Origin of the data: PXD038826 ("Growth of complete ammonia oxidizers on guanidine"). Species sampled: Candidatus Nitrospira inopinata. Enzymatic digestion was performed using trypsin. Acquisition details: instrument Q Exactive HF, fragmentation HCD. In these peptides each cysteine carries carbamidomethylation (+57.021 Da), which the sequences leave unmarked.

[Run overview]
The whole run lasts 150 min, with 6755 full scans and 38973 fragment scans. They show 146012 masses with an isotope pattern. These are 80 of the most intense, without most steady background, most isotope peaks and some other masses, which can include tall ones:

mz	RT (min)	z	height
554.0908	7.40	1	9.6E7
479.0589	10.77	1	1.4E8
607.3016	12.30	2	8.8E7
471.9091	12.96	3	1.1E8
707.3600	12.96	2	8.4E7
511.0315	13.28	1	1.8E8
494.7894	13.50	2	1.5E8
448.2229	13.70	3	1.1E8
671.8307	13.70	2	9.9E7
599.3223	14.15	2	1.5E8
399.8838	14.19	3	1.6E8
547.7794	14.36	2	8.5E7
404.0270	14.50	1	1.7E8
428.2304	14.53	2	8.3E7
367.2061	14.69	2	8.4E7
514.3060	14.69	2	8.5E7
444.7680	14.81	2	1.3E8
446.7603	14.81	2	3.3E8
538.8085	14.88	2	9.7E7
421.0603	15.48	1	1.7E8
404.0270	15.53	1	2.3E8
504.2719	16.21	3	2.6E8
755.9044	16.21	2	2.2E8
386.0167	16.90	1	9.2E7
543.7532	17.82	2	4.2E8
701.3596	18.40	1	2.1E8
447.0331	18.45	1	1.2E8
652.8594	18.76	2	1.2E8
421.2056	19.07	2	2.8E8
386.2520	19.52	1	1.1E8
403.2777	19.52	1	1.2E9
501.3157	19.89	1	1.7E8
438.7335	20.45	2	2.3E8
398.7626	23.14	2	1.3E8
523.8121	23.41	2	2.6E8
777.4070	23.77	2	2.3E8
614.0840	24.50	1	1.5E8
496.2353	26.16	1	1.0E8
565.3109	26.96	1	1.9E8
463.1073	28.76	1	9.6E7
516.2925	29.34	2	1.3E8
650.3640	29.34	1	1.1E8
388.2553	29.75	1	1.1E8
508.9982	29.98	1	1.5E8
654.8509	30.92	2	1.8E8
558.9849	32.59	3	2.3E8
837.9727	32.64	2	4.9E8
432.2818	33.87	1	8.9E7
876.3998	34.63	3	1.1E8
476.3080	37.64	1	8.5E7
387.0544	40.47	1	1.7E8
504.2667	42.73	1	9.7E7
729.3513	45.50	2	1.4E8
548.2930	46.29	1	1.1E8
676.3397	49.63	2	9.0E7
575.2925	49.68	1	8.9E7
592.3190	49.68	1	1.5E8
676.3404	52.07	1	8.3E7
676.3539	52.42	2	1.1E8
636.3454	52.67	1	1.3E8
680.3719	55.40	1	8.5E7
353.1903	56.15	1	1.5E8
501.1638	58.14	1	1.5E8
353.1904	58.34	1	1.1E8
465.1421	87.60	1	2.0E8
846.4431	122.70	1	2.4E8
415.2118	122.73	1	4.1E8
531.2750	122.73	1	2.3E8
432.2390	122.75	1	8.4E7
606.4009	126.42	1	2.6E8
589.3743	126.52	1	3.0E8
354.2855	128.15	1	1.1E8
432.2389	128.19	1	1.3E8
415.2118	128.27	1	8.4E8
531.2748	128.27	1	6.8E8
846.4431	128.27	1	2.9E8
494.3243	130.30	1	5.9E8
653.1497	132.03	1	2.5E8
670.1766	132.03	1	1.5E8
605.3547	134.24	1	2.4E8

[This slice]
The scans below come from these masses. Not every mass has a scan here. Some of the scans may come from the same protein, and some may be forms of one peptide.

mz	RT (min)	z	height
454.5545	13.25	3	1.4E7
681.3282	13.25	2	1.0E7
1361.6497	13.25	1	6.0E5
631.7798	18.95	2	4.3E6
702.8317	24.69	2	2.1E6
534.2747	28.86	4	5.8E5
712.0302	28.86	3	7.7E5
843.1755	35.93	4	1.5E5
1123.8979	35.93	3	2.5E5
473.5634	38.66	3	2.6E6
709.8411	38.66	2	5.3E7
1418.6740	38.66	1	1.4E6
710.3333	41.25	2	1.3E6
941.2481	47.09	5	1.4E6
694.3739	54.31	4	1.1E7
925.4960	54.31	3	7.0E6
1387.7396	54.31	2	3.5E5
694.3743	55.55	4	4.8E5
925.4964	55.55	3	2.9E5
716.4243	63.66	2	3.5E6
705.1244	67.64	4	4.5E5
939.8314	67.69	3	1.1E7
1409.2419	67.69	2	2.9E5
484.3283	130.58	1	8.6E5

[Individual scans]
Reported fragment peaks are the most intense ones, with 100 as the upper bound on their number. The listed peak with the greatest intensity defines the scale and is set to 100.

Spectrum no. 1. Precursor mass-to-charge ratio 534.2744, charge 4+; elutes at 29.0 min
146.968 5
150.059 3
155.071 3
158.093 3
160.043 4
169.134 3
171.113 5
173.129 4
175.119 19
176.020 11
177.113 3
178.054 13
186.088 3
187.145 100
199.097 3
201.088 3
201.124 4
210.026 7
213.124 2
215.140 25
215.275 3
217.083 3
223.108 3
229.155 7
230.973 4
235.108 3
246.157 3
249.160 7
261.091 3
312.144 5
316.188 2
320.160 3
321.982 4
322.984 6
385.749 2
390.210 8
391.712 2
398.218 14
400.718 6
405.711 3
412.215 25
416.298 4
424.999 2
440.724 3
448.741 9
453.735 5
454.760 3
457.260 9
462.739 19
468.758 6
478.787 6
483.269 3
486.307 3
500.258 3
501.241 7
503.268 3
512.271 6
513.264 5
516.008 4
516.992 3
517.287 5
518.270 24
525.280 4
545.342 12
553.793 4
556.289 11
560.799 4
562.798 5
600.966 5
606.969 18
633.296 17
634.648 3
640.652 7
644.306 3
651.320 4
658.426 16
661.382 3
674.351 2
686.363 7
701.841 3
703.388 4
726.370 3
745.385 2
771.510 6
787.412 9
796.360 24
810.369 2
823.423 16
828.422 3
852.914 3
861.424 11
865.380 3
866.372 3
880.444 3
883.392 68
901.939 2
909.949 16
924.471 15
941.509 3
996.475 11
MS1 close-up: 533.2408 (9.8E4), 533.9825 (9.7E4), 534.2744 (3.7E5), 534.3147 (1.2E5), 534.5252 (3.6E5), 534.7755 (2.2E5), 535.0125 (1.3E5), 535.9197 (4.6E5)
Assignment: TLTPGFRVEHISYDQTNR
Conf.: 0.99
Protein: Putative Iron(III) dicitrate transport protein FecA (NITINOP_1884, A0A0S4KUJ1, Candidatus Nitrospira)
Fragment annotation: 158.093 y_1-NH3+, 173.129 internal IS-CO, 175.119 y_1+, 187.145 a_2+, 201.124 internal IS, 215.140 b_2+, 316.188 b_3+, 390.210 y_3+, 500.258 y_4-H2O+, 501.241 y_4-NH3+, 518.270 y_4+, 560.799 b_10-H2O++, 606.969 y_15+++, 633.296 y_5+, 640.652 y_16+++, 686.363 internal PGFRVE, 796.360 y_6+, 852.914 y_14-NH3++, 861.424 y_14++, 865.380 y_7-H2O+, 866.372 y_7-NH3+, 883.392 y_7+, 909.949 y_15++, 996.475 y_8+

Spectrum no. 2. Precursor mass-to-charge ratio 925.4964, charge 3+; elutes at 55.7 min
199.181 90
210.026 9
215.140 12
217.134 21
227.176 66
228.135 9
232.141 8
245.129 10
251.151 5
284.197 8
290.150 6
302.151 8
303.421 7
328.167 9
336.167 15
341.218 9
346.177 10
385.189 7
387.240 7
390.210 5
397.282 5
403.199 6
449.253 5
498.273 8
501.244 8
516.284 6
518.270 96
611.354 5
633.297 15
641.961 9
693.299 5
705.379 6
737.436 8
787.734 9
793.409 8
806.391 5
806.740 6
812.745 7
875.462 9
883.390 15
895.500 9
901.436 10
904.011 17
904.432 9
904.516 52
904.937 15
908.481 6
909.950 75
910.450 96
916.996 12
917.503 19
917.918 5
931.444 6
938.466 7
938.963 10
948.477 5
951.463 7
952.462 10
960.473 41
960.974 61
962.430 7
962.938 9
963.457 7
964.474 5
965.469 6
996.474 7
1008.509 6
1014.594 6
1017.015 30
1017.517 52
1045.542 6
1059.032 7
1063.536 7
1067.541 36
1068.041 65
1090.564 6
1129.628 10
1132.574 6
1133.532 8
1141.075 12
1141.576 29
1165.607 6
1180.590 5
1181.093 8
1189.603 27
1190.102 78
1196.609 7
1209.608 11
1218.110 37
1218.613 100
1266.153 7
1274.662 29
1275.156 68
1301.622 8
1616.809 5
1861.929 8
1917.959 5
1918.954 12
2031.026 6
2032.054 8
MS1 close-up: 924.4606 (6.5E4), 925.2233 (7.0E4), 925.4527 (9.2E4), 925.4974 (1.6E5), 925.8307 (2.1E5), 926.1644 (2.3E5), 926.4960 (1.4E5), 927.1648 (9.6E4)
Against scan 1, the neutral mass is about 640.40 Da heavier. Recurring here: scan 1's y_3+, y_4+, y_5+, y_7+, y_8+ and y_15++.
Assignment: LILGPFTLTPGFRVEHISYDQTNR
Conf.: 0.99
Protein: Putative Iron(III) dicitrate transport protein FecA (NITINOP_1884, A0A0S4KUJ1, Candidatus Nitrospira)
Fragment annotation: 199.181 a_2+, 227.176 b_2+, 284.197 internal ILG, 302.151 internal GPF, 328.167 internal PFT-H2O, 346.177 internal PFT, 390.210 y_3+, 397.282 b_4+, 403.199 internal GPFT, 501.244 y_4-NH3+, 518.270 y_4+, 633.297 y_5+, 883.390 y_7+, 901.436 y_15-NH3++, 909.950 y_15++, 910.450 y_15++ M+1, 951.463 y_16-H2O++, 960.473 y_16++, 960.974 y_16++ M+1, 996.474 y_8+, 1008.509 y_17-NH3++, 1017.015 y_17++, 1017.517 y_17++ M+1, 1059.032 y_18-NH3++, 1067.541 y_18++, 1068.041 y_18++ M+1, 1133.532 y_9+, 1141.075 y_19++, 1141.576 y_19++ M+1, 1180.590 y_20-H2O++, 1181.093 y_20-NH3++, 1189.603 y_20++, 1209.608 y_21-NH3++, 1218.110 y_21++, 1218.613 y_21++ M+1, 1274.662 y_22++, 1275.156 y_22++ M+1

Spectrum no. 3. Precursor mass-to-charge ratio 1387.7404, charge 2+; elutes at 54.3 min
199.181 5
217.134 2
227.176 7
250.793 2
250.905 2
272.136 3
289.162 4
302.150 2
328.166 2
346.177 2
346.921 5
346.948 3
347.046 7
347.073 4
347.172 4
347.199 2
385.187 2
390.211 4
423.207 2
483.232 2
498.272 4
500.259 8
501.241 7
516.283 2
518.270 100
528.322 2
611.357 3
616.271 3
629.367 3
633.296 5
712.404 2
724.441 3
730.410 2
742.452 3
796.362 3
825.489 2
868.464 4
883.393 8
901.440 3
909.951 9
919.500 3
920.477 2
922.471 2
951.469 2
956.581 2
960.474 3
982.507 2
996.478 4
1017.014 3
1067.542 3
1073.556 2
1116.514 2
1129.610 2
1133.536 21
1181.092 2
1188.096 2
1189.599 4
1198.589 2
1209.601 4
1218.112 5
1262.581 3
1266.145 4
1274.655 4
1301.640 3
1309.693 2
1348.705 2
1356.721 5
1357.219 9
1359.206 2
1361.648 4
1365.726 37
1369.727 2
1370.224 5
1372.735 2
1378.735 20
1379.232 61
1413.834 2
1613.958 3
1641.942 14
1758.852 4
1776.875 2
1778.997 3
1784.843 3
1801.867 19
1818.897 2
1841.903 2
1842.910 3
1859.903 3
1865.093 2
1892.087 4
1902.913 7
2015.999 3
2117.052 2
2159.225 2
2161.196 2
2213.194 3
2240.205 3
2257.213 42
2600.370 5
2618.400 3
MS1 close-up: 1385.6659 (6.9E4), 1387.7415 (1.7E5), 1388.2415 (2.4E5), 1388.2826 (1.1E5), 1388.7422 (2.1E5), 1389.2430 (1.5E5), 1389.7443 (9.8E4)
Same neutral mass as scan 2, at another charge. Shared peaks include that scan's y_9+, y_15++, y_16++, y_17++, y_18++, y_20++, y_21++ and y_22++.
Assignment: LILGPFTLTPGFRVEHISYDQTNR
Conf.: 0.99
Protein: Putative Iron(III) dicitrate transport protein FecA (NITINOP_1884, A0A0S4KUJ1, Candidatus Nitrospira)
Fragment annotation: 199.181 a_2+, 227.176 b_2+, 272.136 y_2-NH3+, 289.162 y_2+, 302.150 internal GPF, 328.166 internal PFT-H2O, 346.177 internal PFT, 390.211 y_3+, 500.259 y_4-H2O+, 501.241 y_4-NH3+, 518.270 y_4+, 616.271 y_5-NH3+, 633.296 y_5+, 724.441 b_7-H2O+, 742.452 b_7+, 796.362 y_6+, 883.393 y_7+, 901.440 y_15-NH3++, 909.951 y_15++, 951.469 y_16-H2O++, 956.581 b_9+, 960.474 y_16++, 996.478 y_8+, 1017.014 y_17++, 1067.542 y_18++, 1116.514 y_9-NH3+, 1133.536 y_9+, 1181.092 y_20-NH3++, 1189.599 y_20++, 1209.601 y_21-NH3++, 1218.112 y_21++, 1262.581 y_10+, 1266.145 y_22-NH3++, 1274.655 y_22++, 1361.648 y_11+, 1378.735 precursor-H2O++, 1379.232 precursor-NH3++, 1413.834 b_13+, 1641.942 b_15+, 1778.997 b_16+, 1801.867 y_15-NH3+, 1818.897 y_15+, 1892.087 b_17+, 1902.913 y_16-NH3+, 2015.999 y_17-NH3+, 2117.052 y_18-NH3+, 2257.213 b_20+, 2600.370 b_23+

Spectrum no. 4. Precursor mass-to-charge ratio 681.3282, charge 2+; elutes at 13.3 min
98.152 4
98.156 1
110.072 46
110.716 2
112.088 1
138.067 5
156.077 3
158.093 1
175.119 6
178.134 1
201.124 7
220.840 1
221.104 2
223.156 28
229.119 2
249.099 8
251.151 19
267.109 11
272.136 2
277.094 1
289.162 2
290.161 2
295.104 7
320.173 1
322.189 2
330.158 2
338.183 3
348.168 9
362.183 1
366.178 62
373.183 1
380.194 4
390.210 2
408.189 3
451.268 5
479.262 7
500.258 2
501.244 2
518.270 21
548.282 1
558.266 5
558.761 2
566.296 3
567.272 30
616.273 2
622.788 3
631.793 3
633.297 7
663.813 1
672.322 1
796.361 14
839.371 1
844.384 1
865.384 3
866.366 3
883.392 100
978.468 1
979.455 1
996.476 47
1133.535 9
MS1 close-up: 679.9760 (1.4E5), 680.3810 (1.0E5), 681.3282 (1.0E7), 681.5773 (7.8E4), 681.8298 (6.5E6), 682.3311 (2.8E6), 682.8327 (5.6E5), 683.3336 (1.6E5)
Against scan 1, the neutral mass is about 772.43 Da lighter. The peaks in common include that scan's y_1+, y_3+, y_4+, y_5+, y_6+, y_7+ and y_8+.
Assignment: VEHISYDQTNR
Conf.: 0.99
Protein: Putative Iron(III) dicitrate transport protein FecA (NITINOP_1884, A0A0S4KUJ1, Candidatus Nitrospira)
Fragment annotation: 110.072 Imm-H, 112.088 Imm-R-NH3, 158.093 y_1-NH3+, 175.119 y_1+, 201.124 a_2+, 223.156 internal HI-CO, 229.119 b_2+, 249.099 internal EH-H2O, 251.151 internal HI, 267.109 internal EH, 272.136 y_2-NH3+, 289.162 y_2+, 338.183 a_3+, 348.168 b_3-H2O+, 362.183 internal EHI-H2O, 366.178 b_3+, 373.183 y_3-NH3+, 380.194 internal EHI, 390.210 y_3+, 451.268 a_4+, 479.262 b_4+, 500.258 y_4-H2O+, 501.244 y_4-NH3+, 518.270 y_4+, 548.282 b_5-H2O+, 558.266 y_9-H2O++, 558.761 y_9-NH3++, 566.296 b_5+, 567.272 y_9++, 616.273 y_5-NH3+, 622.788 y_10-H2O++, 631.793 y_10++, 633.297 y_5+, 672.322 precursor-H2O++, 796.361 y_6+, 844.384 b_7+, 865.384 y_7-H2O+, 866.366 y_7-NH3+, 883.392 y_7+, 978.468 y_8-H2O+, 979.455 y_8-NH3+, 996.476 y_8+, 1133.535 y_9+

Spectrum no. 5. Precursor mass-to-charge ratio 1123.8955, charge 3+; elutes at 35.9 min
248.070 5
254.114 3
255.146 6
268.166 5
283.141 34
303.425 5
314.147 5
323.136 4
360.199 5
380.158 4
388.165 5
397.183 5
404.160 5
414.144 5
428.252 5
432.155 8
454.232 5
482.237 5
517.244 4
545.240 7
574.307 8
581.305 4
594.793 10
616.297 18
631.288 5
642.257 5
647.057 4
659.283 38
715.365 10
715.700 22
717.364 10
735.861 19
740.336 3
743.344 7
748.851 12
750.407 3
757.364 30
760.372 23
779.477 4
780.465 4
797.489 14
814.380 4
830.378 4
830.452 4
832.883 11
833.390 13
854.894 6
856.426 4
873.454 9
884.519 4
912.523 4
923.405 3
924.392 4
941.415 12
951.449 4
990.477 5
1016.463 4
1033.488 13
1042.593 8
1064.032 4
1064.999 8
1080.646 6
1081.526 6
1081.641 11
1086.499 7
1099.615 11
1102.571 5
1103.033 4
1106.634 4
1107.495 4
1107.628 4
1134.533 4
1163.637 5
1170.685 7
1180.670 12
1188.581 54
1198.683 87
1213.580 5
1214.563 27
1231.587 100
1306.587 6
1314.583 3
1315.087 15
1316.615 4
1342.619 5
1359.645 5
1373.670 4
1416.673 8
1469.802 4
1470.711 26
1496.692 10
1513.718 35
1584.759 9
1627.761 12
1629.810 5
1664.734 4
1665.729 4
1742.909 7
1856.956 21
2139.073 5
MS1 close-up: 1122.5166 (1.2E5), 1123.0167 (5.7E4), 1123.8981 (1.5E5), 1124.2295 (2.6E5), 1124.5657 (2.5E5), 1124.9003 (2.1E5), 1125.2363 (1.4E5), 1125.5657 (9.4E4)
Assignment: KQLLNTVSGTGVPSSCINPGQPTCLGENNK(+43.01)R
Conf.: 0.90
Protein: Putative Iron(III) dicitrate transport protein FecA (NITINOP_1884, A0A0S4KUJ1, Candidatus Nitrospira)
Fragment annotation: 248.070 internal SC, 283.141 internal PGQ, 388.165 internal CIN, 397.183 internal NPGQ, 428.252 internal LNTV, 432.155 internal PSSC, 517.244 y_8++, 545.240 internal PSSCI, 574.307 y_4+, 616.297 y_10++, 659.283 internal PSSCIN, 743.344 y_6-NH3+, 748.851 y_13-NH3++, 757.364 y_13++, 760.372 y_6+, 779.477 b_7-H2O+, 780.465 b_7-NH3+, 797.489 b_7+, 814.380 y_14++, 856.426 y_7-NH3+, 873.454 y_7+, 884.519 b_8+, 1016.463 y_8-NH3+, 1033.488 y_8+, 1042.593 b_10+, 1086.499 y_19++, 1099.615 b_11+, 1134.533 y_9+, 1170.685 a_12+, 1180.670 b_12-H2O+, 1198.683 b_12+, 1213.580 y_10-H2O+, 1214.563 y_10-NH3+, 1231.587 y_10+, 1342.619 y_11-NH3+, 1359.645 y_11+, 1416.673 y_12+, 1469.802 b_15+, 1496.692 y_13-NH3+, 1513.718 y_13+, 1627.761 y_14+, 1629.810 b_16+, 1742.909 b_17+, 1856.956 b_18+, 2139.073 b_21+

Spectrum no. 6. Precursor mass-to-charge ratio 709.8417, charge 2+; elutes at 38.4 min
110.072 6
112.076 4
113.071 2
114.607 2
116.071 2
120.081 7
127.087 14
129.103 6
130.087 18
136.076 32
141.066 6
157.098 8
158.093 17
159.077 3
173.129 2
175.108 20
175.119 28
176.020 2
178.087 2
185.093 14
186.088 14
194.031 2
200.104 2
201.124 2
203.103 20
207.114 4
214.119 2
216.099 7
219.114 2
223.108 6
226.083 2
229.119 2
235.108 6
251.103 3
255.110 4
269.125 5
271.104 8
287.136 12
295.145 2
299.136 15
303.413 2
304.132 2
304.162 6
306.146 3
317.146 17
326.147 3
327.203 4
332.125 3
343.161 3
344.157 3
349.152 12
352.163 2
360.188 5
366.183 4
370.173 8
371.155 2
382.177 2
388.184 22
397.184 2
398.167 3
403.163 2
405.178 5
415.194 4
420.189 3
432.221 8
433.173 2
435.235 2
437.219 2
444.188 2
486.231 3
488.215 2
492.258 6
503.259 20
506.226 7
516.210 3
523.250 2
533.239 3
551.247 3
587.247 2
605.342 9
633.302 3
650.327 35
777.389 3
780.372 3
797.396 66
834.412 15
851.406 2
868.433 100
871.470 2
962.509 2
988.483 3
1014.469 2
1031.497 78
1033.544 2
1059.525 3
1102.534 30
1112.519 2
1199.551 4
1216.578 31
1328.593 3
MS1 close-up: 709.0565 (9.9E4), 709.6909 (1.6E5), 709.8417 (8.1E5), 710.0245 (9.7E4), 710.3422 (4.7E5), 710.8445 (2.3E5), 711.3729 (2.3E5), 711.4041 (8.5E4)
Assignment: TTNAYAFFAQER
Conf.: 0.99
Protein: Putative Iron(III) dicitrate transport protein FecA (NITINOP_1884, A0A0S4KUJ1, Candidatus Nitrospira)
Fragment annotation: 120.081 Imm-F, 136.076 Imm-Y, 158.093 y_1-NH3+, 175.108 a_2+, 175.119 y_1+, 185.093 b_2-H2O+, 186.088 internal NA, 200.104 internal AQ, 203.103 b_2+, 207.114 internal AY-CO, 216.099 internal TN, 219.114 internal AF, 235.108 internal AY, 287.136 y_2-NH3+, 295.145 internal FF, 299.136 b_3-H2O+, 304.162 y_2+, 306.146 internal AYA, 317.146 b_3+, 349.152 internal NAY, 360.188 a_4+, 366.183 internal AFF, 370.173 b_4-H2O+, 371.155 b_4-NH3+, 382.177 internal YAF, 388.184 b_4+, 415.194 y_3-NH3+, 420.189 internal NAYA, 432.221 y_3+, 437.219 internal AFFA, 486.231 y_4-NH3+, 503.259 y_4+, 523.250 a_5+, 533.239 b_5-H2O+, 551.247 b_5+, 633.302 y_5-NH3+, 650.327 y_5+, 780.372 y_6-NH3+, 797.396 y_6+, 851.406 y_7-NH3+, 868.433 y_7+, 1014.469 y_8-NH3+, 1031.497 y_8+, 1102.534 y_9+, 1199.551 y_10-NH3+, 1216.578 y_10+

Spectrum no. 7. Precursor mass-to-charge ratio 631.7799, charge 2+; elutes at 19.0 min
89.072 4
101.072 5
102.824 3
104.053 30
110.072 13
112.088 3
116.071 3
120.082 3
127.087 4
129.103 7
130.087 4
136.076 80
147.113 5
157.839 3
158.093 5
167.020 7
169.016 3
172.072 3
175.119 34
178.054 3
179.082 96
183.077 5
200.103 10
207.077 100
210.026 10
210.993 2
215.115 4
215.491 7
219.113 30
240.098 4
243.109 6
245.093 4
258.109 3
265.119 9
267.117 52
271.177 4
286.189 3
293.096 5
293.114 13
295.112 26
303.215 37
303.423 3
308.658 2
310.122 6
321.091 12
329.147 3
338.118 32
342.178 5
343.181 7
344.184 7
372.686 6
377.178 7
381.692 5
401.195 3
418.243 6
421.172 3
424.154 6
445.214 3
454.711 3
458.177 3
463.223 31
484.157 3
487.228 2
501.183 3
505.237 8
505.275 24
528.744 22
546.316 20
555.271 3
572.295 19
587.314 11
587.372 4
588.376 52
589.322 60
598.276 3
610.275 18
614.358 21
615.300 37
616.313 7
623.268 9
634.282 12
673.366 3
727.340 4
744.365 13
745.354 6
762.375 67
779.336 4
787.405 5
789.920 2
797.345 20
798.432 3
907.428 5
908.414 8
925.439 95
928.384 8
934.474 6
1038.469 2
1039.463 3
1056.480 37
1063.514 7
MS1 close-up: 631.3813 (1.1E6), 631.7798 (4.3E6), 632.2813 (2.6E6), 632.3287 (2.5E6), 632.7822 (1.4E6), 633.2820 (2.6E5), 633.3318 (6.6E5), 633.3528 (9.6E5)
Assignment: (+43.01)-YMYEQSDRK
Conf.: 0.80
Close rivals: none of these [0.20]
Protein: Putative Iron(III) dicitrate transport protein FecA (NITINOP_1884, A0A0S4KUJ1, Candidatus Nitrospira), if the peptide is right
Fragment annotation: 101.072 Imm-Q, 104.053 Imm-M, 112.088 Imm-R-NH3, 129.103 y_1-H2O+, 130.087 y_1-NH3+, 136.076 Imm-Y, 147.113 y_1+, 179.082 a_1+, 207.077 b_1+, 240.098 internal EQ-H2O, 258.109 internal EQ, 265.119 internal YE-CO, 267.117 internal MY-CO, 286.189 y_2-NH3+, 293.114 internal YE, 295.112 internal MY, 303.215 y_2+, 308.658 y_5-NH3++, 310.122 a_2+, 338.118 b_2+, 372.686 y_6-H2O++, 381.692 y_6++, 418.243 y_3+, 421.172 internal YEQ, 424.154 internal MYE, 454.711 y_7-NH3++, 463.223 y_7++, 487.228 internal QSDR, 501.183 b_3+, 505.275 y_4+, 528.744 y_8++, 616.313 y_5-NH3+, 623.268 precursor-NH3++, 744.365 y_6-H2O+, 745.354 y_6-NH3+, 762.375 y_6+, 907.428 y_7-H2O+, 908.414 y_7-NH3+, 925.439 y_7+, 1038.469 y_8-H2O+, 1039.463 y_8-NH3+, 1056.480 y_8+

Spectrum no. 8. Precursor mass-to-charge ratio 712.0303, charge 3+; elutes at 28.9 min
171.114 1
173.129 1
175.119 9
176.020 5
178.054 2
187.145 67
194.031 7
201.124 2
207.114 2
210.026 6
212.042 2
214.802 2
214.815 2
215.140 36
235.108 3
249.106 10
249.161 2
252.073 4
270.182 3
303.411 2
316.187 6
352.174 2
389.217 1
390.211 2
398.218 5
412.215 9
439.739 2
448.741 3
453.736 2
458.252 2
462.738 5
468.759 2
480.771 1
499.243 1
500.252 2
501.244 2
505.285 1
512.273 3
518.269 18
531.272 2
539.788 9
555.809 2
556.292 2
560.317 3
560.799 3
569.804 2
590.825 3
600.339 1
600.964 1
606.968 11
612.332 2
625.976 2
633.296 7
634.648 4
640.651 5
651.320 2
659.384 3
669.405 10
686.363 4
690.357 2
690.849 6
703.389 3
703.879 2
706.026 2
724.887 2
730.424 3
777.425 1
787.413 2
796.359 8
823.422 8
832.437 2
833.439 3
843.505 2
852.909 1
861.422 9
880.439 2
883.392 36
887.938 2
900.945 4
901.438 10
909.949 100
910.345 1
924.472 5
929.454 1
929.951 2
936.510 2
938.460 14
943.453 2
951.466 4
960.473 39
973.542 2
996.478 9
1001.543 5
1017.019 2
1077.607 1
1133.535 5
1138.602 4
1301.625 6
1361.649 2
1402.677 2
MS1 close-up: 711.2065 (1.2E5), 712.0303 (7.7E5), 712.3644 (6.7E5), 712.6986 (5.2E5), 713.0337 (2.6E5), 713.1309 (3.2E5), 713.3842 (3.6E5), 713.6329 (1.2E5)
Same neutral mass as scan 1, at another charge and at about the same time. Recurring here: that scan's y_5+, y_6+, y_7+, y_8+, y_14++, y_15++, y_15+++ and y_16+++.
Assignment: TLTPGFRVEHISYDQTNR
Conf.: 0.99
Protein: Putative Iron(III) dicitrate transport protein FecA (NITINOP_1884, A0A0S4KUJ1, Candidatus Nitrospira)
Fragment annotation: 173.129 internal IS-CO, 175.119 y_1+, 187.145 a_2+, 201.124 internal IS, 215.140 b_2+, 316.187 b_3+, 390.211 y_3+, 458.252 internal PGFR, 501.244 y_4-NH3+, 518.269 y_4+, 560.799 b_10-H2O++, 569.804 b_10++, 606.968 y_15+++, 633.296 y_5+, 640.651 y_16+++, 686.363 internal PGFRVE, 706.026 precursor-H2O+++, 796.359 y_6+, 852.909 y_14-NH3++, 861.422 y_14++, 883.392 y_7+, 900.945 y_15-H2O++, 901.438 y_15-NH3++, 909.949 y_15++, 951.466 y_16-H2O++, 960.473 y_16++, 973.542 a_9+, 996.478 y_8+, 1001.543 b_9+, 1017.019 y_17++, 1133.535 y_9+, 1138.602 b_10+, 1361.649 y_11+

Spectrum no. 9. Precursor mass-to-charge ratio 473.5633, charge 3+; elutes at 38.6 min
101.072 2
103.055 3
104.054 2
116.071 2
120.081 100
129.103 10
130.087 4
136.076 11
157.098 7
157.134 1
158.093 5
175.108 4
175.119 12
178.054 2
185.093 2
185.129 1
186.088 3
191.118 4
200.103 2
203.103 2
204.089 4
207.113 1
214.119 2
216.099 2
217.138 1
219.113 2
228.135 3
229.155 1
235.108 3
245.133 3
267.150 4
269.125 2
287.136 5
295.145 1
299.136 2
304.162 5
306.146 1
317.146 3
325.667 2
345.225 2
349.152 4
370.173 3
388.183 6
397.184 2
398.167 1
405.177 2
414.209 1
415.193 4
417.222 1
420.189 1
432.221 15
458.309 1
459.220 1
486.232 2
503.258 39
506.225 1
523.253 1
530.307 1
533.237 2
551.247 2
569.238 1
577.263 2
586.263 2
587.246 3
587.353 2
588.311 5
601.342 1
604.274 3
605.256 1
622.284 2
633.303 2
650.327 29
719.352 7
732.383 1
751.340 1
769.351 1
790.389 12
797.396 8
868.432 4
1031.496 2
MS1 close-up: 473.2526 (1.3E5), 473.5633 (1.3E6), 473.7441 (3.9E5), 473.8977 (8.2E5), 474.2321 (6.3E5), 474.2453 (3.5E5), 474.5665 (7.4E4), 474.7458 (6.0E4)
The same neutral mass as scan 6, in a different charge state and at about the same time. The peaks in common include scan 6's y_1+, y_2+, y_3+, y_4+, y_5+, y_6+, y_7+ and y_8+.
Assignment: TTNAYAFFAQER
Conf.: 0.99
Protein: Putative Iron(III) dicitrate transport protein FecA (NITINOP_1884, A0A0S4KUJ1, Candidatus Nitrospira)
Fragment annotation: 101.072 Imm-Q, 120.081 Imm-F, 136.076 Imm-Y, 158.093 y_1-NH3+, 175.108 a_2+, 175.119 y_1+, 185.093 b_2-H2O+, 186.088 internal NA, 191.118 internal AF-CO, 200.103 internal AQ, 203.103 b_2+, 207.113 internal AY-CO, 216.099 internal TN, 219.113 internal AF, 235.108 internal AY, 267.150 internal FF-CO, 287.136 y_2-NH3+, 295.145 internal FF, 299.136 b_3-H2O+, 304.162 y_2+, 306.146 internal AYA, 317.146 b_3+, 325.667 y_5++, 349.152 internal NAY, 370.173 b_4-H2O+, 388.183 b_4+, 414.209 y_3-H2O+, 415.193 y_3-NH3+, 420.189 internal NAYA, 432.221 y_3+, 486.232 y_4-NH3+, 503.258 y_4+, 523.253 a_5+, 533.237 b_5-H2O+, 551.247 b_5+, 604.274 b_6-H2O+, 605.256 b_6-NH3+, 622.284 b_6+, 633.303 y_5-NH3+, 650.327 y_5+, 751.340 b_7-H2O+, 769.351 b_7+, 797.396 y_6+, 868.432 y_7+, 1031.496 y_8+

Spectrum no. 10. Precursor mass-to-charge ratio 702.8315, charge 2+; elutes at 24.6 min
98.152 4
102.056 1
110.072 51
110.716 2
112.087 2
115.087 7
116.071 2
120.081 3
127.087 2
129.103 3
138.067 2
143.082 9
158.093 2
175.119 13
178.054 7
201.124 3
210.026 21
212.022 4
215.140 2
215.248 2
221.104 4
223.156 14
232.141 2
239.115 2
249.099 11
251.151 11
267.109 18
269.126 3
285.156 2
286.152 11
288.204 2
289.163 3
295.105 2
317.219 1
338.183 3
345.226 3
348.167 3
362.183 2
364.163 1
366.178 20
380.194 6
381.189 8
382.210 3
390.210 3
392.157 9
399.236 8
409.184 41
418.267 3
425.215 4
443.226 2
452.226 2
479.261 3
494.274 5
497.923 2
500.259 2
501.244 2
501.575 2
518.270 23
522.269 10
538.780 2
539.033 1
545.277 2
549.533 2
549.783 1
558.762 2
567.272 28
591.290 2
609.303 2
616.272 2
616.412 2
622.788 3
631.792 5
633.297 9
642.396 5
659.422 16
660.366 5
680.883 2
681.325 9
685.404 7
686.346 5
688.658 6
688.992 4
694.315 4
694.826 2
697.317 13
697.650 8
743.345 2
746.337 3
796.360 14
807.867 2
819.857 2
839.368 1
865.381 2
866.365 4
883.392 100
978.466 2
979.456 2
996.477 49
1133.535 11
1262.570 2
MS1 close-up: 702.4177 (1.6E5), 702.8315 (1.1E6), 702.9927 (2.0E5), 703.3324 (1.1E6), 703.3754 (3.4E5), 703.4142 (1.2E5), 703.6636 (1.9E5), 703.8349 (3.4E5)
Against scan 4, this peptide measures about 43.01 Da heavier. Shared peaks include scan 4's y_4+, y_5+, y_6+, y_7+, y_8+, y_9+, y_9++ and y_10++. Moved by the same mass: that scan's b_3+ to 409.184, b_4+ to 522.269, b_5+ to 609.303.
Assignment: (+43.01)-VEHISYDQTNR
Conf.: 0.90
Protein: Putative Iron(III) dicitrate transport protein FecA (NITINOP_1884, A0A0S4KUJ1, Candidatus Nitrospira)
Fragment annotation: 102.056 Imm-E, 110.072 Imm-H, 112.087 Imm-R-NH3, 115.087 a_1+, 143.082 b_1+, 158.093 y_1-NH3+, 175.119 y_1+, 201.124 internal IS, 223.156 internal HI-CO, 239.115 internal EH-CO, 249.099 internal EH-H2O, 251.151 internal HI, 267.109 internal EH, 289.163 y_2+, 338.183 internal HIS, 362.183 internal EHI-H2O, 380.194 internal EHI, 381.189 a_3+, 390.210 y_3+, 409.184 b_3+, 494.274 a_4+, 500.259 y_4-H2O+, 501.244 y_4-NH3+, 518.270 y_4+, 522.269 b_4+, 567.272 y_9++, 591.290 b_5-H2O+, 609.303 b_5+, 616.272 y_5-NH3+, 622.788 y_10-H2O++, 631.792 y_10++, 633.297 y_5+, 694.315 precursor-NH3++, 796.360 y_6+, 865.381 y_7-H2O+, 866.365 y_7-NH3+, 883.392 y_7+, 978.466 y_8-H2O+, 979.456 y_8-NH3+, 996.477 y_8+, 1133.535 y_9+, 1262.570 y_10+

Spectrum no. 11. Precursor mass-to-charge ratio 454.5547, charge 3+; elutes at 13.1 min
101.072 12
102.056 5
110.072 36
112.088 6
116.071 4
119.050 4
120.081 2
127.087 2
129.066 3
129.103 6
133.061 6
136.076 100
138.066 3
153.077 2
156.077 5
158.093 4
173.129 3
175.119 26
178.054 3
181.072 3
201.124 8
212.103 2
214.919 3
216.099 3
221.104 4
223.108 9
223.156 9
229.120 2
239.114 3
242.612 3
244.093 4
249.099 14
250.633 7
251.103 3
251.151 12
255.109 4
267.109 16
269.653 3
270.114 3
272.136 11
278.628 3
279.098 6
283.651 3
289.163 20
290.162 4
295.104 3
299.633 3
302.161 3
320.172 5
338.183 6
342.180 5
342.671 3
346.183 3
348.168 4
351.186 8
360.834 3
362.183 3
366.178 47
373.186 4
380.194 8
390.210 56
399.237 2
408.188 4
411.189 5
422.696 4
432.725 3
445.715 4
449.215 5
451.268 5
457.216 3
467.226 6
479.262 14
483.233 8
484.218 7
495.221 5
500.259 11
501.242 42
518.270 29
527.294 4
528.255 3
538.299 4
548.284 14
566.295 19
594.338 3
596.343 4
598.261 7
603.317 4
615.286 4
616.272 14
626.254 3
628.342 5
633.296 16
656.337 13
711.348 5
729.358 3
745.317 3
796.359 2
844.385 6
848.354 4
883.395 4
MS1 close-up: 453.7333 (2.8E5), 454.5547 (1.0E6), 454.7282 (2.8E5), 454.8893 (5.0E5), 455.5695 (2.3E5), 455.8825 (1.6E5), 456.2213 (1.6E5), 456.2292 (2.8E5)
The same neutral mass as scan 4, at another charge and at about the same time. Recurring here: that scan's b_7+, y_1+, y_2+, y_3+, y_4+, y_5+, y_6+ and y_7+.
Assignment: VEHISYDQTNR
Conf.: 0.99
Protein: Putative Iron(III) dicitrate transport protein FecA (NITINOP_1884, A0A0S4KUJ1, Candidatus Nitrospira)
Fragment annotation: 101.072 Imm-Q, 102.056 Imm-E, 110.072 Imm-H, 112.088 Imm-R-NH3, 136.076 Imm-Y, 158.093 y_1-NH3+, 175.119 y_1+, 201.124 a_2+, 216.099 internal TN, 223.108 internal SY-CO, 223.156 internal HI-CO, 229.120 b_2+, 239.114 internal EH-CO, 244.093 internal DQ, 249.099 internal EH-H2O, 250.633 y_4-H2O++, 251.103 internal SY, 251.151 internal HI, 267.109 internal EH, 272.136 y_2-NH3+, 279.098 internal YD, 283.651 b_5++, 289.163 y_2+, 338.183 a_3+, 348.168 b_3-H2O+, 362.183 internal EHI-H2O, 366.178 b_3+, 373.186 y_3-NH3+, 380.194 internal EHI, 390.210 y_3+, 422.696 b_7++, 451.268 a_4+, 467.226 internal EHIS, 479.262 b_4+, 500.259 y_4-H2O+, 501.242 y_4-NH3+, 518.270 y_4+, 538.299 a_5+, 548.284 b_5-H2O+, 566.295 b_5+, 615.286 y_5-H2O+, 616.272 y_5-NH3+, 633.296 y_5+, 711.348 b_6-H2O+, 729.358 b_6+, 796.359 y_6+, 844.385 b_7+, 883.395 y_7+

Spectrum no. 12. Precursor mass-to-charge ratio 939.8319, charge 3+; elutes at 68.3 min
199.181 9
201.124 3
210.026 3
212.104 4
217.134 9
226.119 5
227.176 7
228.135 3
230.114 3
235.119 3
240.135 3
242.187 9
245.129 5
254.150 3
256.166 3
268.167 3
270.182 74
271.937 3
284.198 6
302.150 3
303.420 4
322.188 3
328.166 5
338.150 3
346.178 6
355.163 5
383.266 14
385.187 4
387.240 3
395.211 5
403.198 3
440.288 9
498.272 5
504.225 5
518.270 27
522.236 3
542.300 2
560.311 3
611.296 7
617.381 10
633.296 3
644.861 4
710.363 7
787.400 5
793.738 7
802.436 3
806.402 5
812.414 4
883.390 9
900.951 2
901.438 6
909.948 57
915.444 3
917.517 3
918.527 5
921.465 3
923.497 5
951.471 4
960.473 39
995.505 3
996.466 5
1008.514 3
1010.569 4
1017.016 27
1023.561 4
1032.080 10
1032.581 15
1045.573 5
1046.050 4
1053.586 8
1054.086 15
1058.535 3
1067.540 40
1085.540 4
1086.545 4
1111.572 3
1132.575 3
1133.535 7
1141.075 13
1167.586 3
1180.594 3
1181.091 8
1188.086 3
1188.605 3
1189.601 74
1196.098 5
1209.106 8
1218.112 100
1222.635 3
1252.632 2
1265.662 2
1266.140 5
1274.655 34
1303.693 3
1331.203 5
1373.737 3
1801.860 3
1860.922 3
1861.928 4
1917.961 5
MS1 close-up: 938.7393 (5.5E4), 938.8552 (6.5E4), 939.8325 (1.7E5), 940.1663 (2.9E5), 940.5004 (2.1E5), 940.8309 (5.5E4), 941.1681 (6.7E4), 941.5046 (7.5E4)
Relative to scan 2, the neutral mass is about 43.01 Da heavier. The peaks in common include scan 2's y_15++, y_16++, y_17++, y_18++, y_19++, y_20++, y_21++ and y_22++. Moved by the same mass: that scan's b_2+ to 270.182, b_4+ to 440.288.
Assignment: (+43.01)-LILGPFTLTPGFRVEHISYDQTNR
Conf.: 0.85
Close rivals: none of these [0.15]
Protein: Putative Iron(III) dicitrate transport protein FecA (NITINOP_1884, A0A0S4KUJ1, Candidatus Nitrospira)
Fragment annotation: 199.181 internal IL-CO, 201.124 internal IS, 212.104 internal QT-H2O, 217.134 internal PF-CO, 227.176 internal IL, 230.114 internal QT, 242.187 a_2+, 245.129 internal PF, 268.167 internal LGP, 270.182 b_2+, 284.198 internal ILG, 302.150 internal GPF, 328.166 internal PFT-H2O, 346.178 internal PFT, 383.266 b_3+, 403.198 internal GPFT, 440.288 b_4+, 518.270 y_4+, 560.311 internal PFTLT, 633.296 y_5+, 812.414 y_21+++, 883.390 y_7+, 900.951 y_15-H2O++, 901.438 y_15-NH3++, 909.948 y_15++, 951.471 y_16-H2O++, 960.473 y_16++, 1017.016 y_17++, 1058.535 y_18-H2O++, 1067.540 y_18++, 1133.535 y_9+, 1141.075 y_19++, 1180.594 y_20-H2O++, 1181.091 y_20-NH3++, 1189.601 y_20++, 1209.106 y_21-H2O++, 1218.112 y_21++, 1266.140 y_22-NH3++, 1274.655 y_22++, 1331.203 y_23++, 1801.860 y_15-NH3+

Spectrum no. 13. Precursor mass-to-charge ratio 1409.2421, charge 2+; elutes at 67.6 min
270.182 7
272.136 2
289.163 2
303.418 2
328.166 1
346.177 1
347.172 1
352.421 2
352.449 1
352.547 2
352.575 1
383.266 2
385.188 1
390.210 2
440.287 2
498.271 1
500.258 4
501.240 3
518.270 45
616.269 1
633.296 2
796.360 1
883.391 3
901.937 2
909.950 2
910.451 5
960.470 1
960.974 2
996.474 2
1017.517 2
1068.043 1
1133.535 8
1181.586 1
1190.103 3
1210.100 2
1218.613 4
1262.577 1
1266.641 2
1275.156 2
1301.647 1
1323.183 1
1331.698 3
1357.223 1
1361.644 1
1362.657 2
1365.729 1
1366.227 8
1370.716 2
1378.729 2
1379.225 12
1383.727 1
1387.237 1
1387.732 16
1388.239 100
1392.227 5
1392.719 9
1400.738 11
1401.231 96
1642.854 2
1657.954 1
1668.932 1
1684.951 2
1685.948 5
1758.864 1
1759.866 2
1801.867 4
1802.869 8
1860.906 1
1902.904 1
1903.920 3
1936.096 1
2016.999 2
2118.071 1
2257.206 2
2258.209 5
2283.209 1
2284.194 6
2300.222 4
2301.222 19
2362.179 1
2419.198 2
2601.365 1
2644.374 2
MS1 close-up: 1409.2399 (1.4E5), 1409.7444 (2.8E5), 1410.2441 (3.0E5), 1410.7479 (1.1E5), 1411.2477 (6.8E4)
The same neutral mass as scan 12, at another charge. Recurring here: scan 12's b_3+, b_4+, y_4+, y_5+, y_7+, y_9+, y_15++ and y_16++.
Assignment: (+43.01)-LILGPFTLTPGFRVEHISYDQTNR
Conf.: 0.90
Protein: Putative Iron(III) dicitrate transport protein FecA (NITINOP_1884, A0A0S4KUJ1, Candidatus Nitrospira)
Fragment annotation: 270.182 b_2+, 272.136 y_2-NH3+, 289.163 y_2+, 328.166 internal PFT-H2O, 346.177 internal PFT, 383.266 b_3+, 390.210 y_3+, 440.287 b_4+, 500.258 y_4-H2O+, 501.240 y_4-NH3+, 518.270 y_4+, 616.269 y_5-NH3+, 633.296 y_5+, 796.360 y_6+, 883.391 y_7+, 909.950 y_15++, 960.470 y_16++, 960.974 y_16++ M+1, 996.474 y_8+, 1133.535 y_9+, 1262.577 y_10+, 1361.644 y_11+, 1362.657 y_11+ M+1, 1400.738 precursor-NH3++, 1684.951 b_15+, 1685.948 b_15+ M+1, 1801.867 y_15-NH3+, 1802.869 y_15-NH3+ M+1, 1902.904 y_16-NH3+, 1903.920 y_16-NH3+ M+1, 2300.222 b_20+, 2644.374 y_23-NH3+

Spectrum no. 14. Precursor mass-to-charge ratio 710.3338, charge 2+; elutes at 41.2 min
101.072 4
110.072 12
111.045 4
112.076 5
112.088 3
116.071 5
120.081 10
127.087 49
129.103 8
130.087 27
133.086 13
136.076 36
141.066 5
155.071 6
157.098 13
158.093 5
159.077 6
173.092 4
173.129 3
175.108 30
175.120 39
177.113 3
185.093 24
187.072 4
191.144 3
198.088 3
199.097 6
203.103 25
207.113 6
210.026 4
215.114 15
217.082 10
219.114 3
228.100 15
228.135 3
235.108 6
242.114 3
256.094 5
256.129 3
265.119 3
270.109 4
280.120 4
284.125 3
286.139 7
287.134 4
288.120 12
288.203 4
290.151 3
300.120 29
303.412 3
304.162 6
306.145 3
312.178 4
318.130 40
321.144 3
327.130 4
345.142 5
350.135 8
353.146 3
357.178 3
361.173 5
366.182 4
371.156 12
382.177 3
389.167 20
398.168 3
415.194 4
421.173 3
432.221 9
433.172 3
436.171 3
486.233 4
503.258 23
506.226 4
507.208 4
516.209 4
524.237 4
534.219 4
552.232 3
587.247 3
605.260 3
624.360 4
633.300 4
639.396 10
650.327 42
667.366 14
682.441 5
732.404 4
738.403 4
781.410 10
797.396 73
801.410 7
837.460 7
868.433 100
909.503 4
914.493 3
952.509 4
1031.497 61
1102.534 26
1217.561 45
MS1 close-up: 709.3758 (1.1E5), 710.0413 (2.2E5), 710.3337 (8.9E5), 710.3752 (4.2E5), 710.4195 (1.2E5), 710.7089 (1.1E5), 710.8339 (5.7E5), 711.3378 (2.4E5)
Against scan 6, the neutral mass is about 0.98 Da heavier. Shared peaks include that scan's y_2+, y_3+, y_4+, y_5+, y_6+, y_7+, y_8+ and y_9+. Shifted by that mass: scan 6's b_3+ to 318.130, b_4+ to 389.167, b_5+ to 552.232, y_10+ to 1217.561.
Assignment: TTN(+0.98)AYAFFAQER
Conf.: 0.99
Protein: Putative Iron(III) dicitrate transport protein FecA (NITINOP_1884, A0A0S4KUJ1, Candidatus Nitrospira)
Fragment annotation: 101.072 Imm-Q, 112.088 Imm-R-NH3, 120.081 Imm-F, 136.076 Imm-Y, 158.093 y_1-NH3+, 159.077 internal N(+0.98)A-CO, 175.108 a_2+, 175.120 y_1+, 185.093 b_2-H2O+, 187.072 internal N(+0.98)A, 203.103 b_2+, 207.113 internal AY-CO, 217.082 internal TN(+0.98), 219.114 internal AF, 235.108 internal AY, 270.109 internal TN(+0.98)A-H2O, 287.134 y_2-NH3+, 288.120 internal TN(+0.98)A, 300.120 b_3-H2O+, 304.162 y_2+, 306.145 internal AYA, 318.130 b_3+, 350.135 internal N(+0.98)AY, 361.173 a_4+, 366.182 internal AFF, 371.156 b_4-H2O+, 382.177 internal YAF, 389.167 b_4+, 415.194 y_3-NH3+, 421.173 internal N(+0.98)AYA, 432.221 y_3+, 486.233 y_4-NH3+, 503.258 y_4+, 524.237 a_5+, 534.219 b_5-H2O+, 552.232 b_5+, 605.260 b_6-H2O+, 633.300 y_5-NH3+, 650.327 y_5+, 797.396 y_6+, 868.433 y_7+, 1031.497 y_8+, 1102.534 y_9+, 1217.561 y_10+

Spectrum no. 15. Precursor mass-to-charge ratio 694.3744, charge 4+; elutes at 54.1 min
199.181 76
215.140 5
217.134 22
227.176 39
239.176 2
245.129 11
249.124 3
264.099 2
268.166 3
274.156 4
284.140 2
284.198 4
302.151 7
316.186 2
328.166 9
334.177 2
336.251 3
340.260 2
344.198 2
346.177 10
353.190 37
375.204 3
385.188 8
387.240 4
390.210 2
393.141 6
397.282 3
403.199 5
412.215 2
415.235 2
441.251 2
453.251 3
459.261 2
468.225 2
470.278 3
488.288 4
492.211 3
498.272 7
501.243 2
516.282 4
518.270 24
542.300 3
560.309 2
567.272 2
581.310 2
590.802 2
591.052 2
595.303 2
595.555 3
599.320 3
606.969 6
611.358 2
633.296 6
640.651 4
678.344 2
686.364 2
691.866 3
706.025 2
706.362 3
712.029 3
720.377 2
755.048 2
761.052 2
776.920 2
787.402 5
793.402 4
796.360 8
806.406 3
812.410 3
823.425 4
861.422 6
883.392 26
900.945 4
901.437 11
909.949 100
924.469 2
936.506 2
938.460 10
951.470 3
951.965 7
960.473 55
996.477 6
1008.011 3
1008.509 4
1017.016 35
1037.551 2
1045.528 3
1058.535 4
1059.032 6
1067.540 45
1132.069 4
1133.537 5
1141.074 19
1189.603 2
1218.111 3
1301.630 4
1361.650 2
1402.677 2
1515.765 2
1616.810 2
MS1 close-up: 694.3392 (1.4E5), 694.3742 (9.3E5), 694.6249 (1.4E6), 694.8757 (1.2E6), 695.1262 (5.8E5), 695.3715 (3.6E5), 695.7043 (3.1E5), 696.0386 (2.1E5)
The same neutral mass as scan 2, at another charge, but 2 min earlier. The peaks in common include that scan's y_9+, y_15++, y_16++, y_17++, y_18++, y_19++, y_20++ and y_21++.
Assignment: LILGPFTLTPGFRVEHISYDQTNR
Conf.: 0.99
Protein: Putative Iron(III) dicitrate transport protein FecA (NITINOP_1884, A0A0S4KUJ1, Candidatus Nitrospira)
Fragment annotation: 199.181 a_2+, 215.140 internal TL, 217.134 internal PF-CO, 227.176 b_2+, 245.129 internal PF, 249.124 internal FT, 268.166 internal LGP, 284.198 internal ILG, 302.151 internal GPF, 316.186 internal TLT, 328.166 internal PFT-H2O, 340.260 b_3+, 346.177 internal PFT, 390.210 y_3+, 397.282 b_4+, 403.199 internal GPFT, 415.235 internal LGPF, 459.261 internal PFTL, 501.243 y_4-NH3+, 518.270 y_4+, 560.309 internal PFTLT, 567.272 y_9++, 606.969 y_15+++, 633.296 y_5+, 640.651 y_16+++, 678.344 y_17+++, 686.364 internal PGFRVE, 712.029 y_18+++, 761.052 y_19+++, 793.402 y_20+++, 796.360 y_6+, 812.410 y_21+++, 861.422 y_14++, 883.392 y_7+, 900.945 y_15-H2O++, 901.437 y_15-NH3++, 909.949 y_15++, 951.470 y_16-H2O++, 951.965 y_16-NH3++, 960.473 y_16++, 996.477 y_8+, 1008.011 y_17-H2O++, 1008.509 y_17-NH3++, 1017.016 y_17++, 1058.535 y_18-H2O++, 1059.032 y_18-NH3++, 1067.540 y_18++, 1132.069 y_19-H2O++, 1133.537 y_9+, 1141.074 y_19++, 1189.603 y_20++, 1218.111 y_21++, 1361.650 y_11+

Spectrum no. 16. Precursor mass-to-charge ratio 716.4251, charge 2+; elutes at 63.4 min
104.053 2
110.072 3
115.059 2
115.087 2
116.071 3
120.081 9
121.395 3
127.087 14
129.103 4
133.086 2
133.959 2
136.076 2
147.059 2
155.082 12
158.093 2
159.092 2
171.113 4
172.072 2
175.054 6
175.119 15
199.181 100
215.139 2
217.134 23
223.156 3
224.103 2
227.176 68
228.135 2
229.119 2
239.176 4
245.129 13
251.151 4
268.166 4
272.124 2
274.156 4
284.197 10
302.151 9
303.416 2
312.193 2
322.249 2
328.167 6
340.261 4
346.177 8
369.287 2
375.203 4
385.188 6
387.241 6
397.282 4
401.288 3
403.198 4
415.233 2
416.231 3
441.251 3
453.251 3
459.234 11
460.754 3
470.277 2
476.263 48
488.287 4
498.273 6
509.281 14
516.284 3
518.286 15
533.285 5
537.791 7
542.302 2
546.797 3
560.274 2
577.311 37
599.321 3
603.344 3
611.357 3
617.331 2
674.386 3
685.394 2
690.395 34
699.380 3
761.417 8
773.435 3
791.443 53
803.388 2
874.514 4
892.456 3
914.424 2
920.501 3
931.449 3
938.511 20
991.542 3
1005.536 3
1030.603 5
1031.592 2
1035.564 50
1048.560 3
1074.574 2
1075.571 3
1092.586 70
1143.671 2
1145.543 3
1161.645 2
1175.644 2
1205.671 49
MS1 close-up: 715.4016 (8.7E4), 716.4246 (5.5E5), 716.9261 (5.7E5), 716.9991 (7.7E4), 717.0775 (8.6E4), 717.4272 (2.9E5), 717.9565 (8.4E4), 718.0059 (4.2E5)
Against scan 3, the neutral mass is about 1342.63 Da lighter. Shared peaks include that scan's b_2+. Shifted by that mass, divided by the ion's charge: scan 3's y_15+ to 476.263 (y_4+ here), y_20++ to 518.286 (y_9++ here), y_21++ to 546.797 (y_10++ here), y_22++ to 603.344 (y_11++ here).
Assignment: LILGPFTLTPGFR
Conf.: 0.99
Protein: Putative Iron(III) dicitrate transport protein FecA (NITINOP_1884, A0A0S4KUJ1, Candidatus Nitrospira)
Fragment annotation: 120.081 Imm-F, 127.087 internal GP-CO, 155.082 internal GP, 158.093 y_1-NH3+, 171.113 internal LG, 175.119 y_1+, 199.181 a_2+, 215.139 internal TL, 217.134 internal PF-CO, 227.176 b_2+, 245.129 internal PF, 268.166 internal LGP, 284.197 internal ILG, 302.151 internal GPF, 312.193 internal LTP, 322.249 b_3-H2O+, 328.167 internal PFT-H2O, 340.261 b_3+, 346.177 internal PFT, 369.287 a_4+, 397.282 b_4+, 403.198 internal GPFT, 415.233 internal LGPF, 459.234 y_4-NH3+, 460.754 y_8-H2O++, 476.263 y_4+, 509.281 y_9-H2O++, 518.286 y_9++, 537.791 y_10-H2O++, 546.797 y_10++, 577.311 y_5+, 603.344 y_11++, 690.395 y_6+, 773.435 y_7-H2O+, 791.443 y_7+, 920.501 y_8-H2O+, 938.511 y_8+, 1035.564 y_9+, 1074.574 y_10-H2O+, 1075.571 y_10-H2O+ M+1, 1092.586 y_10+, 1205.671 y_11+

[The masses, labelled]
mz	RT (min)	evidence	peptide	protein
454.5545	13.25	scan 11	VEHISYDQTNR	Putative Iron(III) dicitrate transport protein FecA (A0A0S4KUJ1)
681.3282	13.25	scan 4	VEHISYDQTNR	Putative Iron(III) dicitrate transport protein FecA (A0A0S4KUJ1)
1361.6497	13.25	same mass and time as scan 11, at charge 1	VEHISYDQTNR	Putative Iron(III) dicitrate transport protein FecA (A0A0S4KUJ1)
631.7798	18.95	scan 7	(+43.01)-YMYEQSDRK (uncertain)	Putative Iron(III) dicitrate transport protein FecA (A0A0S4KUJ1), if the peptide is right
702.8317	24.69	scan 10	(+43.01)-VEHISYDQTNR	Putative Iron(III) dicitrate transport protein FecA (A0A0S4KUJ1)
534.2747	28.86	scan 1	TLTPGFRVEHISYDQTNR	Putative Iron(III) dicitrate transport protein FecA (A0A0S4KUJ1)
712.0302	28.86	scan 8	TLTPGFRVEHISYDQTNR	Putative Iron(III) dicitrate transport protein FecA (A0A0S4KUJ1)
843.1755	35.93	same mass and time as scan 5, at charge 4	KQLLNTVSGTGVPSSCINPGQPTCLGENNK(+43.01)R	Putative Iron(III) dicitrate transport protein FecA (A0A0S4KUJ1)
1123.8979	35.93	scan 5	KQLLNTVSGTGVPSSCINPGQPTCLGENNK(+43.01)R	Putative Iron(III) dicitrate transport protein FecA (A0A0S4KUJ1)
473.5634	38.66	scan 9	TTNAYAFFAQER	Putative Iron(III) dicitrate transport protein FecA (A0A0S4KUJ1)
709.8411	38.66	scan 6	TTNAYAFFAQER	Putative Iron(III) dicitrate transport protein FecA (A0A0S4KUJ1)
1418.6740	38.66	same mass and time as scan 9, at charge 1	TTNAYAFFAQER	Putative Iron(III) dicitrate transport protein FecA (A0A0S4KUJ1)
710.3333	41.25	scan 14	TTN(+0.98)AYAFFAQER	Putative Iron(III) dicitrate transport protein FecA (A0A0S4KUJ1)
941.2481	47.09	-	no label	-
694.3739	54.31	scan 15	LILGPFTLTPGFRVEHISYDQTNR	Putative Iron(III) dicitrate transport protein FecA (A0A0S4KUJ1)
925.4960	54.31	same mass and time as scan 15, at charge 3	LILGPFTLTPGFRVEHISYDQTNR	Putative Iron(III) dicitrate transport protein FecA (A0A0S4KUJ1)
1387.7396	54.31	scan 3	LILGPFTLTPGFRVEHISYDQTNR	Putative Iron(III) dicitrate transport protein FecA (A0A0S4KUJ1)
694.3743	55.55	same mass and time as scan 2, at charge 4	LILGPFTLTPGFRVEHISYDQTNR	Putative Iron(III) dicitrate transport protein FecA (A0A0S4KUJ1)
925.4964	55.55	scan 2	LILGPFTLTPGFRVEHISYDQTNR	Putative Iron(III) dicitrate transport protein FecA (A0A0S4KUJ1)
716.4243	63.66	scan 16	LILGPFTLTPGFR	Putative Iron(III) dicitrate transport protein FecA (A0A0S4KUJ1)
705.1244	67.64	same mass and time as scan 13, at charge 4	(+43.01)-LILGPFTLTPGFRVEHISYDQTNR	Putative Iron(III) dicitrate transport protein FecA (A0A0S4KUJ1)
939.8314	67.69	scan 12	(+43.01)-LILGPFTLTPGFRVEHISYDQTNR	Putative Iron(III) dicitrate transport protein FecA (A0A0S4KUJ1)
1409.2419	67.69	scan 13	(+43.01)-LILGPFTLTPGFRVEHISYDQTNR	Putative Iron(III) dicitrate transport protein FecA (A0A0S4KUJ1)
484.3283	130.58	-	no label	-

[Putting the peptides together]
- Scans 1, 2, 3, 4, 5, 6, 8, 9, 10, 11, 12, 13, 14, 15 and 16: 6 peptides of Putative Iron(III) dicitrate transport protein FecA (NITINOP_1884, A0A0S4KUJ1, Candidatus Nitrospira). These scans cover residues 430-496 of its 790 residues. Scan 7 may belong here too.